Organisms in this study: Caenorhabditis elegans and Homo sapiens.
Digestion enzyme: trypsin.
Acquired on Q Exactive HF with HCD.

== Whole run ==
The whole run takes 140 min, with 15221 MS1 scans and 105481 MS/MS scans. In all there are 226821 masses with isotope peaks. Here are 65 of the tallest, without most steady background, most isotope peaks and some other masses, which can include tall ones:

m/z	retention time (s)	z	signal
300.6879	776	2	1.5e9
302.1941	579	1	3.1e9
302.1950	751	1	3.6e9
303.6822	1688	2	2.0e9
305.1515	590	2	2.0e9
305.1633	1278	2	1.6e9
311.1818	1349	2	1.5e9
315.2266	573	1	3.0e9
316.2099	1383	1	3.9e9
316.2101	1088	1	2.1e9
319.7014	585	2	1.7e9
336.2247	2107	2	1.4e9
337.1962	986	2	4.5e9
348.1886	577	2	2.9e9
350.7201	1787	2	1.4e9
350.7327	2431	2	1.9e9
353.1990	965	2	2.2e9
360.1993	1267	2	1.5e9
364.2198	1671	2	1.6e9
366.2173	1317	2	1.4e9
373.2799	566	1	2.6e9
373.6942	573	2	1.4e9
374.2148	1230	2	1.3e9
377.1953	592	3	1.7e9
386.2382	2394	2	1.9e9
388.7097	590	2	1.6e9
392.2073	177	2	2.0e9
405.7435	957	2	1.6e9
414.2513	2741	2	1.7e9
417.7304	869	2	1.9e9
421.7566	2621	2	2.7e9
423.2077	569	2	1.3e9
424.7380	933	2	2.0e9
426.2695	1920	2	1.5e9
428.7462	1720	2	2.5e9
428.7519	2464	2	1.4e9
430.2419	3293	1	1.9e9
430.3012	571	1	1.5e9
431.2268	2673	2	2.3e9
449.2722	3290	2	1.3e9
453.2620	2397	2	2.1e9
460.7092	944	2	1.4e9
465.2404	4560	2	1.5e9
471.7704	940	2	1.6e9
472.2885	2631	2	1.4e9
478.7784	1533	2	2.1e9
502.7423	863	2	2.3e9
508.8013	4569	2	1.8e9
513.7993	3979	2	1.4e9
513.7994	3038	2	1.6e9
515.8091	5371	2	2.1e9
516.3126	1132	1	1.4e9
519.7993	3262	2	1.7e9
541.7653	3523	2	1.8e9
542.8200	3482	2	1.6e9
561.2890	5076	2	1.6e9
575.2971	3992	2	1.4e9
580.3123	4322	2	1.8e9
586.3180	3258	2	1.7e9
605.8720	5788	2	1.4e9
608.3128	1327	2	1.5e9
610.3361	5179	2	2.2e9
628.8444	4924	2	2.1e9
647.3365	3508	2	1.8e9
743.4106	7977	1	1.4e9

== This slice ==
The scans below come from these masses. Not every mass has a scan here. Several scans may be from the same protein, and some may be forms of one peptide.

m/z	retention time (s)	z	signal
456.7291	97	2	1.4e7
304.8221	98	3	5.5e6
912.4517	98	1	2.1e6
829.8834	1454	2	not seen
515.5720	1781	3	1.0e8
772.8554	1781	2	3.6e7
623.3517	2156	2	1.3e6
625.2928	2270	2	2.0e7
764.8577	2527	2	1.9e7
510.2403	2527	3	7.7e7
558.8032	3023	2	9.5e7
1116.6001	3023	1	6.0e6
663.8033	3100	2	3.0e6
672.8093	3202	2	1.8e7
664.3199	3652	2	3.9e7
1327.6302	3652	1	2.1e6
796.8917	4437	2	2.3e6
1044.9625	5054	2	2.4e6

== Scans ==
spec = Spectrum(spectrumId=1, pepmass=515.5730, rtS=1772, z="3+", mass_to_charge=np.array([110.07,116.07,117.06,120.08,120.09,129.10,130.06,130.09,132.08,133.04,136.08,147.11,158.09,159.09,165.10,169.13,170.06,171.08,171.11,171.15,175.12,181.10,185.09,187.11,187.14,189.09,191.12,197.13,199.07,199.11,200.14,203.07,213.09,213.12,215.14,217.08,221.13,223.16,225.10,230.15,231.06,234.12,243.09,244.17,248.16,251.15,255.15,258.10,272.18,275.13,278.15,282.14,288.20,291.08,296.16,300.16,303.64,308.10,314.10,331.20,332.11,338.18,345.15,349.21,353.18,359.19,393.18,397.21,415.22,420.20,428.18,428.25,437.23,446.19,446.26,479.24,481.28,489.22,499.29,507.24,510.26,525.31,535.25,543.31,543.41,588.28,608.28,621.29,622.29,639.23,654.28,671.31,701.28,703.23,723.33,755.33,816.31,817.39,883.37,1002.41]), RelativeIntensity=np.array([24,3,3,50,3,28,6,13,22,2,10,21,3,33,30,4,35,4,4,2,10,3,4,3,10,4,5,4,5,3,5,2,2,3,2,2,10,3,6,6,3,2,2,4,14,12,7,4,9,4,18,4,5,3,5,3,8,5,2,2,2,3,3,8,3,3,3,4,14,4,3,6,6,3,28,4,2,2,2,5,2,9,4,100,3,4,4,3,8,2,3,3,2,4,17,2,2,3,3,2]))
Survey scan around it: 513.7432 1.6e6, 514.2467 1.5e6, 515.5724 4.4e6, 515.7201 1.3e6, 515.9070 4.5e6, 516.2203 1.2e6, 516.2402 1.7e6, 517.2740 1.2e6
Identified fragments: 147.11 y(1) +K, 248.16 y(2) +T, 349.21 y(3) +T, 446.26 y(4) +P, 543.31 y(5) +P, 437.23 b(3) +WLH, 129.10 y(1)-H2O, 130.09 y(1)-NH3, 230.15 y(2)-H2O, 116.07 y(2)-NH3(2+), 331.20 y(3)-H2O, 428.25 y(4)-H2O, 525.31 y(5)-H2O, 272.18 a(2), 282.14 internal-PTT-H2O, 296.16 internal-PPT, 300.16 internal-PTT, 314.10 internal-TDD-H2O, 332.11 internal-TDD, 338.18 internal-LHS, 397.21 internal-PPTT, 110.07 imm(H), 159.09 imm(W)
What it could be:
  WLHSM[Oxidation]TDDPPTTK (99%)
From: NADH dehydrogenase [ubiquinone] 1 alpha subcomplex subunit 12 (NDUFA12, Q9UI09, Homo sapiens)

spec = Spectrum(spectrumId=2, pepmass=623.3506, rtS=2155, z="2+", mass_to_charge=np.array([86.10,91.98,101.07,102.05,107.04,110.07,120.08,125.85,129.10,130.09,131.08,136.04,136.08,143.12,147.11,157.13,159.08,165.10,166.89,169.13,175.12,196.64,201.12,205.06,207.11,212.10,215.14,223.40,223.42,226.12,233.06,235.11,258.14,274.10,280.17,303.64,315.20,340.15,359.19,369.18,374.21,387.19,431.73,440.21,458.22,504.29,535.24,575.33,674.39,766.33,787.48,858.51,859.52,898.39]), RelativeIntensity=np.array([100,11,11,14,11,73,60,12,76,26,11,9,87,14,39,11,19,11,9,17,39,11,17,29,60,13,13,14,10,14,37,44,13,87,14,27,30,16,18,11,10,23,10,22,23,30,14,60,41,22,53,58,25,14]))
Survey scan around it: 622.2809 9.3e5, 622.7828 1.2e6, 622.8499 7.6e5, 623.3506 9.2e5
Identified fragments: 147.11 y(1) +K, 504.29 y(5), 575.33 y(6) +A, 674.39 y(7) +V, 787.48 y(8) +L, 858.51 y(9) +A, 159.08 b(2) +SA, 274.10 b(3) +D, 387.19 b(4) +I, 458.22 b(5) +A, 129.10 y(1)-H2O, 130.09 y(1)-NH3, 369.18 b(4)-H2O, 440.21 b(5)-H2O, 131.08 a(2), 359.19 a(4), 86.10 imm(L/I)
What it could be:
  SADIALVAGGSRK selected as M+1 (99%)
From: Large ribosomal subunit protein uL2m (MRPL2, Q5T653, Homo sapiens)

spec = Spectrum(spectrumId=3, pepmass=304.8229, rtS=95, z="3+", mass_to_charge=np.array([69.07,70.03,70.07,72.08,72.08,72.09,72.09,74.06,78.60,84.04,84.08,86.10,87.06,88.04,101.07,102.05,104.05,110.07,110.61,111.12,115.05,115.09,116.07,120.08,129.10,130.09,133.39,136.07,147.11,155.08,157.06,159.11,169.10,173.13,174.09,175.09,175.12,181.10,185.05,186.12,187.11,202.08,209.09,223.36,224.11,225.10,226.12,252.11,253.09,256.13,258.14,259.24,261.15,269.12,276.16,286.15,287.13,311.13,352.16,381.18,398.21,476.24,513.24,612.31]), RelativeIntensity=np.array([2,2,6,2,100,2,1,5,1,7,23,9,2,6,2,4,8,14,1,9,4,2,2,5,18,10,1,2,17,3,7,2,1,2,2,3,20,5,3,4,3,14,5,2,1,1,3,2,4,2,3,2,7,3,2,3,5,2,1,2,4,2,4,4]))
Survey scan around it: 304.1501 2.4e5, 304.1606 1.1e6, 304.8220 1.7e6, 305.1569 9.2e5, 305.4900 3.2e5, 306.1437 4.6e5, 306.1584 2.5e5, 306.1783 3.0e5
Identified fragments: 147.11 y(1) +K, 74.06 y(1)(2+), 261.15 y(2) +N, 398.21 y(3) +H, 513.24 y(4) +D, 612.31 y(5) +V, 187.11 b(2) +VS, 129.10 y(1)-H2O, 130.09 y(1)-NH3, 381.18 y(3)-NH3, 169.10 b(2)-H2O, 159.11 a(2), 174.09 internal-SN-CO, 202.08 internal-SN, 225.10 internal-DH-CO, 252.11 internal-HN, 253.09 internal-DH, 352.16 internal-VDH, 72.08 imm(V), 84.08 imm(K-NH3), 87.06 imm(N), 88.04 imm(D), 110.07 imm(H)
What it could be:
  VSNVDHNK (99%)
From: Large ribosomal subunit protein uL2m (MRPL2, Q5T653, Homo sapiens)

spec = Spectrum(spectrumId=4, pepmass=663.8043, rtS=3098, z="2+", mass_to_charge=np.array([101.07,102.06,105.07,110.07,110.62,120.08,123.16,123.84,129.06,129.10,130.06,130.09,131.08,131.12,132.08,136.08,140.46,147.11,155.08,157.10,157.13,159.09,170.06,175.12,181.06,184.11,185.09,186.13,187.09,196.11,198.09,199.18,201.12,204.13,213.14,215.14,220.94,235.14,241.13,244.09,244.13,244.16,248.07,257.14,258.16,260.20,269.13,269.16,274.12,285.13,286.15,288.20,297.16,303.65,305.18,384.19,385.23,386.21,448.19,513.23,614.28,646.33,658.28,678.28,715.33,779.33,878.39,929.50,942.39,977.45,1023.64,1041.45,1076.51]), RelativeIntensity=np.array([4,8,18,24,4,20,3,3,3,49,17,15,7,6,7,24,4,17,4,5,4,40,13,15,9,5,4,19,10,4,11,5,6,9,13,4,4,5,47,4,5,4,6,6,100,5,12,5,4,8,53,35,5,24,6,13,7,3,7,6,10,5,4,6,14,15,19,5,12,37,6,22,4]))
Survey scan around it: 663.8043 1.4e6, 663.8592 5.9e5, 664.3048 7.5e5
Identified fragments: 147.11 y(1) +K, 204.13 y(2) +G, 448.19 y(4) +M[Oxidation]N[Ammonia-loss], 678.28 y(6) +TE, 779.33 y(7) +T, 942.39 y(8) +Y, 1041.45 y(9) +V, 286.15 b(2) +WV, 385.23 b(3) +V, 129.10 y(1)-H2O, 130.09 y(1)-NH3, 384.19 y(4)-CH4SO, 513.23 y(5)-CH4SO, 614.28 y(6)-CH4SO, 715.33 y(7)-CH4SO, 878.39 y(8)-CH4SO, 977.45 y(9)-CH4SO, 258.16 a(2), 102.06 imm(E), 136.08 imm(Y), 159.09 imm(W)
What it could be:
  WVVYTTEM[Oxidation]N[Ammonia-loss]GK (75%)
From: NADH dehydrogenase [ubiquinone] 1 alpha subcomplex subunit 12 (NDUFA12, Q9UI09, Homo sapiens), if the peptide is right

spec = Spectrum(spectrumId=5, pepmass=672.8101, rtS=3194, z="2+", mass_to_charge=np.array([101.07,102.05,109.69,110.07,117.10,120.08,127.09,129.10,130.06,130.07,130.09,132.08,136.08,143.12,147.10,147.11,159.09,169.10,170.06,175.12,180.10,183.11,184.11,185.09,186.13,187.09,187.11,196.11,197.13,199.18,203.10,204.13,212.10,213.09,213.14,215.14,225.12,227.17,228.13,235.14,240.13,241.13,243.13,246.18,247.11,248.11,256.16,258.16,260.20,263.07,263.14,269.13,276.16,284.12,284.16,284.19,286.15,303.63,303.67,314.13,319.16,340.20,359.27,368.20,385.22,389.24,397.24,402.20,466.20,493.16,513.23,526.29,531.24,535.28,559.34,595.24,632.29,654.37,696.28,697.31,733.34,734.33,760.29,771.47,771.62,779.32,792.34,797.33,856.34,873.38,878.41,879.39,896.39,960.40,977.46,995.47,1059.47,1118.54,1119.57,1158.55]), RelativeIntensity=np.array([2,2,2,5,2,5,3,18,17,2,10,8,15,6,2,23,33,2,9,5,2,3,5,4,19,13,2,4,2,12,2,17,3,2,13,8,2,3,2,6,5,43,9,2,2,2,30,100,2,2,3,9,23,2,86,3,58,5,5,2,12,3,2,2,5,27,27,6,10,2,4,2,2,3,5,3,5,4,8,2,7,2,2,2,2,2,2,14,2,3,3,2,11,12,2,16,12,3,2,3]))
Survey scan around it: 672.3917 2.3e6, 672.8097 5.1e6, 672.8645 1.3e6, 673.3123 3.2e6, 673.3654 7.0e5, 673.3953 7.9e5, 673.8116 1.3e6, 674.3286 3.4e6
Identified fragments: 147.11 y(1) +K, 204.13 y(2) +G, 319.16 y(3) +N[Deamidated], 466.20 y(4) +M[Oxidation], 595.24 y(5) +E, 696.28 y(6) +T, 797.33 y(7) +T, 960.40 y(8) +Y, 1059.47 y(9) +V, 286.15 b(2) +WV, 385.22 b(3) +V, 129.10 y(1)-H2O, 130.09 y(1)-NH3, 187.11 y(2)-NH3, 402.20 y(4)-CH4SO, 531.24 y(5)-CH4SO, 632.29 y(6)-CH4SO, 733.34 y(7)-CH4SO, 779.32 y(7)-H2O, 896.39 y(8)-CH4SO, 995.47 y(9)-CH4SO, 258.16 a(2), 493.16 internal-TEM[Oxidation]N[Deamidated], 102.05 imm(E), 136.08 imm(Y), 159.09 imm(W)
What it could be:
  WVVYTTEM[Oxidation]N[Deamidated]GK (99%)
From: NADH dehydrogenase [ubiquinone] 1 alpha subcomplex subunit 12 (NDUFA12, Q9UI09, Homo sapiens)

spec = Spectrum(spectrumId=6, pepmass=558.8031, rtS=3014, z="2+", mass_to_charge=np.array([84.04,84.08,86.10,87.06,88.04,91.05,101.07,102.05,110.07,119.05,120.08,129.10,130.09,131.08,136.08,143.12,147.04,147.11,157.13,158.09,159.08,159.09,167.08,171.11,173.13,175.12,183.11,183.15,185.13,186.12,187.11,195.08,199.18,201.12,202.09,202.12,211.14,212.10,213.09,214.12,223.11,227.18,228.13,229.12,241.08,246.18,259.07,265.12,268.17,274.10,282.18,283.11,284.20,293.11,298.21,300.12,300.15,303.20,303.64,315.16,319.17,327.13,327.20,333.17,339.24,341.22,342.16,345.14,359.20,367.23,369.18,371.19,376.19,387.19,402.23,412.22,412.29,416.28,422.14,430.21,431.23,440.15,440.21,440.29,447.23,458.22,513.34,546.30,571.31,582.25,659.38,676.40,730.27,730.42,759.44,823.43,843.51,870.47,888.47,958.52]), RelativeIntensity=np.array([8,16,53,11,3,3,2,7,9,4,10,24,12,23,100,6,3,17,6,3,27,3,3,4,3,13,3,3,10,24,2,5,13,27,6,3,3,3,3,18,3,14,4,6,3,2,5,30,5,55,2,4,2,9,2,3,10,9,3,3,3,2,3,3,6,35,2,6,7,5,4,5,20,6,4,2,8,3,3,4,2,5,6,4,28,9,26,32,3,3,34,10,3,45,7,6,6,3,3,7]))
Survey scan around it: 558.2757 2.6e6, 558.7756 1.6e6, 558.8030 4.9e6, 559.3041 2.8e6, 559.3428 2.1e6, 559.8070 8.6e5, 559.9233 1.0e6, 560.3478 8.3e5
Identified fragments: 175.12 y(1) +R, 319.17 y(3) +GS, 376.19 y(4) +G, 447.23 y(5) +A, 546.30 y(6) +V, 659.38 y(7) +L, 730.42 y(8) +A, 843.51 y(9) +I, 958.52 y(10) +D, 159.08 b(2) +SA, 274.10 b(3) +D, 387.19 b(4) +I, 458.22 b(5) +A, 571.31 b(6) +L, 158.09 y(1)-NH3, 369.18 b(4)-H2O, 440.21 b(5)-H2O, 131.08 a(2), 228.13 internal-VAG, 284.20 internal-ALV, 298.21 internal-IAL, 300.15 internal-ADI, 341.22 internal-LVAG, 371.19 internal-ADIA, 86.10 imm(L/I), 88.04 imm(D)
What it could be:
  SADIALVAGGSR (99%)
From: Large ribosomal subunit protein uL2m (MRPL2, Q5T653, Homo sapiens)
Likely interfering peptide: YEM[Oxidation]YPLGVK [z=2] - 147.11 y(1), 246.18 y(2), 293.11 b(2), 303.20 y(3), 416.28 y(4), 440.15 b(3), 513.34 y(5), 676.40 y(6), 823.43 y(7)

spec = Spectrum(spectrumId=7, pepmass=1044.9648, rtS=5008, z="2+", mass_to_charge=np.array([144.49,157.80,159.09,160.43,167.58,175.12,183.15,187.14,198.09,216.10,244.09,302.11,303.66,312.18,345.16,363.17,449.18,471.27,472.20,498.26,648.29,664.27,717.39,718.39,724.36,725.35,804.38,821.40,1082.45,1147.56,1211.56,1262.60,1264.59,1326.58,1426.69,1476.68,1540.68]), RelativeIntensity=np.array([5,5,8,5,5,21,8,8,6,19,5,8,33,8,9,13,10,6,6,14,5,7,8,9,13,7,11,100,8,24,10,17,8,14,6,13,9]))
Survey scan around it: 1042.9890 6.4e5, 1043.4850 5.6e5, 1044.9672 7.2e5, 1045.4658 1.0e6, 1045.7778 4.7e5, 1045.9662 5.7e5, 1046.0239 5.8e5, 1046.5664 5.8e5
Identified fragments: 175.12 y(1) +R, 312.18 y(2) +H, 498.26 y(3) +W, 724.36 y(5) +PE, 821.40 y(6) +P, 1211.56 y(10), 1326.58 y(11) +D, 1540.68 y(13) +DV, 216.10 b(2) +NT, 363.17 b(3) +F, 664.27 b(5) +WD, 804.38 y(6)-NH3, 1147.56 y(10)-CH4SO, 1476.68 y(13)-CH4SO, 198.09 b(2)-H2O, 345.16 b(3)-H2O, 302.11 internal-WD, 449.18 internal-FWD, 159.09 imm(W)
What it could be:
  NTFWDVDGSM[Oxidation]VPPEWHR (99%)
From: NADH dehydrogenase [ubiquinone] 1 alpha subcomplex subunit 12 (NDUFA12, Q9UI09, Homo sapiens)

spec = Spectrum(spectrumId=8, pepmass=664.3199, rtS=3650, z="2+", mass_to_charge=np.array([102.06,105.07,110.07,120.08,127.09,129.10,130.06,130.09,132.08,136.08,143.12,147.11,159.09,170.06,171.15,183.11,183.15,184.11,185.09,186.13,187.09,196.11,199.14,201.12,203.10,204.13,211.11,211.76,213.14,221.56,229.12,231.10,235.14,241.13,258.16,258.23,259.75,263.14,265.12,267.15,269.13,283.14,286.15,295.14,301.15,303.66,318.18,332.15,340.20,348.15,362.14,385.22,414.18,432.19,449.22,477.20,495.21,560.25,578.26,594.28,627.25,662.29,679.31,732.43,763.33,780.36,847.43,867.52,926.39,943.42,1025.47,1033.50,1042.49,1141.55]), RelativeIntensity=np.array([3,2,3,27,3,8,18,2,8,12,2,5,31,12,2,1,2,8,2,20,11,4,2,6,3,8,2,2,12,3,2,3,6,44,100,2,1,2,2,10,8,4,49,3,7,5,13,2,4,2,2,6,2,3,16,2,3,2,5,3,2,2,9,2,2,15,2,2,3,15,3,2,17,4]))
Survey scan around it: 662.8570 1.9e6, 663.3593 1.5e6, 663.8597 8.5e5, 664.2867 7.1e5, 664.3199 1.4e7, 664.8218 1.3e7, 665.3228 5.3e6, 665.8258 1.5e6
Relative to scan 5, this peptide measures about 16.98 Da lighter. The peaks in common include that scan's b(2), b(3), y(1) and y(2). Shifted by that mass: scan 5's y(4) to 449.22, y(5) to 578.26, y(6) to 679.31, y(7) to 780.36, y(8) to 943.42.
Identified fragments: 147.11 y(1) +K, 204.13 y(2) +G, 318.18 y(3) +N, 449.22 y(4) +M, 578.26 y(5) +E, 679.31 y(6) +T, 780.36 y(7) +T, 943.42 y(8) +Y, 1042.49 y(9) +V, 1141.55 y(10) +V, 286.15 b(2) +WV, 385.22 b(3) +V, 129.10 y(1)-H2O, 130.09 y(1)-NH3, 301.15 y(3)-NH3, 432.19 y(4)-NH3, 560.25 y(5)-H2O, 662.29 y(6)-NH3, 763.33 y(7)-NH3, 926.39 y(8)-NH3, 1025.47 y(9)-NH3, 258.16 a(2), 171.15 internal-VV-CO, 185.09 internal-TT-H2O, 199.14 internal-VV, 203.10 internal-TT, 231.10 internal-TE, 235.14 internal-VY-CO, 263.14 internal-VY, 265.12 internal-YT, 332.15 internal-TTE, 362.14 internal-TEM, 495.21 internal-YTTE, 102.06 imm(E), 136.08 imm(Y), 159.09 imm(W)
What it could be:
  WVVYTTEMNGK (99%)
From: NADH dehydrogenase [ubiquinone] 1 alpha subcomplex subunit 12 (NDUFA12, Q9UI09, Homo sapiens)

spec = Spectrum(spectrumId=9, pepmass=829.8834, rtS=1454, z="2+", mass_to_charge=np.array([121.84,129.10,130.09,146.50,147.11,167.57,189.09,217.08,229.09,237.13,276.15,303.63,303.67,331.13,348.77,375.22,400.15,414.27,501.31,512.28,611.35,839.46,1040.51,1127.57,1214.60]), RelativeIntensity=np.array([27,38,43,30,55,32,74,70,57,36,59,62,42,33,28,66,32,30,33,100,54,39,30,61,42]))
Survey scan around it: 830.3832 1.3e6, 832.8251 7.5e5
Identified fragments: 147.11 y(1) +K, 276.15 y(2) +E, 375.22 y(3) +V, 512.28 y(4) +H, 611.35 y(5) +V, 839.46 y(7) +DI, 1127.57 y(10) +SNS, 1214.60 y(11) +S, 217.08 b(2) +SE, 331.13 b(3) +N, 129.10 y(1)-H2O, 130.09 y(1)-NH3, 189.09 a(2), 229.09 internal-NN, 237.13 internal-VH
What it could be:
  SENNSSNSDIVHVEK (99%)
From: Bcl-2-like protein 13 (BCL2L13, Q9BXK5, Homo sapiens)

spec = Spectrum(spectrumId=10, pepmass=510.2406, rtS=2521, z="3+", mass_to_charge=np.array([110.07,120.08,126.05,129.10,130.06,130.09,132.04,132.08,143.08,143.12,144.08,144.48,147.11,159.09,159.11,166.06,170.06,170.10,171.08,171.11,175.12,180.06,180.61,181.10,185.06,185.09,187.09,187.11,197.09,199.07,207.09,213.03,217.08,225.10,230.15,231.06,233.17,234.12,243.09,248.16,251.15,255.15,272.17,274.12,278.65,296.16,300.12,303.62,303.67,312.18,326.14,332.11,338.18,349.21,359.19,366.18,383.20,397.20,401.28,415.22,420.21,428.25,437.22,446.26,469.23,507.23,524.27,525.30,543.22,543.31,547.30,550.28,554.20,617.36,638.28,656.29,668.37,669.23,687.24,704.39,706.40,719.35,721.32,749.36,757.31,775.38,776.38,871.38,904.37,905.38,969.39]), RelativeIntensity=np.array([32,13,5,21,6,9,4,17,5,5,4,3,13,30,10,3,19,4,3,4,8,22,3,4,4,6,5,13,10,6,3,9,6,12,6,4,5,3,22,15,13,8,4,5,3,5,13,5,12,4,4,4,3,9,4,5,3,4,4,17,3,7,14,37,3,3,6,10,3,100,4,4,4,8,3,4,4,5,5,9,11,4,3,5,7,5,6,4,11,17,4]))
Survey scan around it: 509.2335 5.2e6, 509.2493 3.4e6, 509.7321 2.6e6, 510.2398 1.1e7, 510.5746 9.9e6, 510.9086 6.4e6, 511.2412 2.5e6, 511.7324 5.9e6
Against scan 1, this peptide measures about 16.00 Da lighter. The peaks in common include that scan's b(3), y(1), y(2), y(3), y(4) and y(5).
Identified fragments: 147.11 y(1) +K, 248.16 y(2) +T, 349.21 y(3) +T, 446.26 y(4) +P, 543.31 y(5) +P, 437.22 b(3) +WLH, 524.27 b(4) +S, 871.38 b(7) +MTD, 129.10 y(1)-H2O, 130.09 y(1)-NH3, 230.15 y(2)-H2O, 428.25 y(4)-H2O, 525.30 y(5)-H2O, 272.17 a(2), 296.16 internal-PPT, 332.11 internal-TDD, 338.18 internal-LHS, 110.07 imm(H), 159.09 imm(W)
What it could be:
  WLHSMTDDPPTTK (99%)
From: NADH dehydrogenase [ubiquinone] 1 alpha subcomplex subunit 12 (NDUFA12, Q9UI09, Homo sapiens)

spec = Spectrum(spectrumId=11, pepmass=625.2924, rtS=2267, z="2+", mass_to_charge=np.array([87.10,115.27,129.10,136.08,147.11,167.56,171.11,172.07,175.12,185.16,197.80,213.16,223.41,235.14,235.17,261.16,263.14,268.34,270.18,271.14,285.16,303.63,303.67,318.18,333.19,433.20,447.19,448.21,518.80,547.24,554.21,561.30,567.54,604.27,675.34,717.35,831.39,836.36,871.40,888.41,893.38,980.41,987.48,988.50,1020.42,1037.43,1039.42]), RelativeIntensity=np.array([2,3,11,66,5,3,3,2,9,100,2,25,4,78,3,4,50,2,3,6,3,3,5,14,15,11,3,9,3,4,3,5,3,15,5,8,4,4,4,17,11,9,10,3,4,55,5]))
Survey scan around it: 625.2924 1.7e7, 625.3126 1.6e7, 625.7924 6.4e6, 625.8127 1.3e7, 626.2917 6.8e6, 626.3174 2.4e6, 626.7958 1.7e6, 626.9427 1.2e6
Identified fragments: 175.12 y(1) +R, 333.19 y(3) +SA, 448.21 y(4) +D, 561.30 y(5) +L, 836.36 y(7) +C[Carbamidomethyl]N[Deamidated], 893.38 y(8) +G, 447.19 y(8)(2+), 980.41 y(9) +S, 1037.43 y(10) +G, 213.16 b(2) +VI, 270.18 b(3) +G, 1020.42 y(10)-NH3, 185.16 a(2), 171.11 internal-IG
What it could be:
  VIGSGC[Carbamidomethyl]N[Deamidated]LDSAR (98%)
From: L-lactate dehydrogenase B chain (LDHB, P07195, Homo sapiens) (or a close relative)

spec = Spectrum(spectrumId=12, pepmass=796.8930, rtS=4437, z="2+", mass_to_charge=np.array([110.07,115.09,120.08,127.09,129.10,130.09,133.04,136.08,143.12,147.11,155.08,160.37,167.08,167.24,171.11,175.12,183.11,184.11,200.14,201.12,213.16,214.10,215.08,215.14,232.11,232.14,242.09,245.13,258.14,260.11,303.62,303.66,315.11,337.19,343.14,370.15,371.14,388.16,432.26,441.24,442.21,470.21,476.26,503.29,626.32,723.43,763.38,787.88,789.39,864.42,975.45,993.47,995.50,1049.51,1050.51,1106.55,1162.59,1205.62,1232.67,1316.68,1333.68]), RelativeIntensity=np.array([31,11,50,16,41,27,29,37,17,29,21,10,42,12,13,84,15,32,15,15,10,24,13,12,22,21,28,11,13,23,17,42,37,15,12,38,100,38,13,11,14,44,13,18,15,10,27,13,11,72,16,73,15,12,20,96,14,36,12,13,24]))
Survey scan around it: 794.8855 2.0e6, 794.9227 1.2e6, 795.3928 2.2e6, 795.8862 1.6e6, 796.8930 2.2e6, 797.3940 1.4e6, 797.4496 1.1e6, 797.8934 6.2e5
Identified fragments: no assignments
What it could be: not identified

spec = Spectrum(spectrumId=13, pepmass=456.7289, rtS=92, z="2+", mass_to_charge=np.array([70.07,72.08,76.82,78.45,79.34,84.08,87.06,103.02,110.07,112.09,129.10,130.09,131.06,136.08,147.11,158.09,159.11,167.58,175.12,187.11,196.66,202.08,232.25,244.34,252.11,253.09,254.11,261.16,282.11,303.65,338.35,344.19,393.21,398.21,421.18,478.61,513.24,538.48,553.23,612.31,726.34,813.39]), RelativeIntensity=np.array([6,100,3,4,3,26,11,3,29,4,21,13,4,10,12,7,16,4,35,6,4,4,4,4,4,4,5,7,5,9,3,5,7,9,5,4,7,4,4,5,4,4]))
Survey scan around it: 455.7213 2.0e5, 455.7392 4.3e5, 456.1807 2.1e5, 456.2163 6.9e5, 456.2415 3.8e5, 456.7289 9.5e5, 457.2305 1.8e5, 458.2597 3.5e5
Same neutral mass as scan 3, in a different charge state and at about the same time. Shared peaks include that scan's b(2), y(1), y(2), y(3), y(4) and y(5).
Identified fragments: 147.11 y(1) +K, 261.16 y(2) +N, 398.21 y(3) +H, 513.24 y(4) +D, 612.31 y(5) +V, 726.34 y(6) +N, 813.39 y(7) +S, 187.11 b(2) +VS, 129.10 y(1)-H2O, 130.09 y(1)-NH3, 159.11 a(2), 202.08 internal-SN, 252.11 internal-HN, 253.09 internal-DH, 72.08 imm(V), 84.08 imm(K-NH3), 87.06 imm(N), 110.07 imm(H)
What it could be:
  VSNVDHNK (99%)
From: Large ribosomal subunit protein uL2m (MRPL2, Q5T653, Homo sapiens)

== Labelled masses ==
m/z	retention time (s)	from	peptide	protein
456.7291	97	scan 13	VSNVDHNK	MRPL2
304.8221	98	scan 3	VSNVDHNK	MRPL2
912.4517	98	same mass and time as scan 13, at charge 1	VSNVDHNK	MRPL2
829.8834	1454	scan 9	SENNSSNSDIVHVEK	BCL2L13
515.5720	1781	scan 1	WLHSM[Oxidation]TDDPPTTK	NDUFA12
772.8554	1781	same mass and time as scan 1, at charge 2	WLHSM[Oxidation]TDDPPTTK	NDUFA12
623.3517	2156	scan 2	SADIALVAGGSRK selected as M+1	MRPL2
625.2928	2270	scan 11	VIGSGC[Carbamidomethyl]N[Deamidated]LDSAR	LDHB (or a close relative)
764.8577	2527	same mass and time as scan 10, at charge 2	WLHSMTDDPPTTK	NDUFA12
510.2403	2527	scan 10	WLHSMTDDPPTTK	NDUFA12
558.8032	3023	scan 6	SADIALVAGGSR	MRPL2
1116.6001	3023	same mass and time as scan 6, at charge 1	SADIALVAGGSR	MRPL2
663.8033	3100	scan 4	WVVYTTEM[Oxidation]N[Ammonia-loss]GK (uncertain)	NDUFA12, if the peptide is right
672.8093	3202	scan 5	WVVYTTEM[Oxidation]N[Deamidated]GK	NDUFA12
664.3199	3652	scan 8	WVVYTTEMNGK	NDUFA12
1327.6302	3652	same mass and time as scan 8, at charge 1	WVVYTTEMNGK	NDUFA12
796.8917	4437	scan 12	unassigned	-
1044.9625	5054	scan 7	NTFWDVDGSM[Oxidation]VPPEWHR	NDUFA12

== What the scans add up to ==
- Scans 1, 5, 7, 8 and 10: 3 peptides of NADH dehydrogenase [ubiquinone] 1 alpha subcomplex subunit 12 (NDUFA12, Q9UI09, Homo sapiens). These scans cover residues 61-101 of its 145 residues. Scan 4 may belong here too.
- Scans 2, 3, 6 and 13: 3 peptides of Large ribosomal subunit protein uL2m (MRPL2, Q5T653, Homo sapiens). These scans cover residues 136-148 and 247-254 of its 305 residues.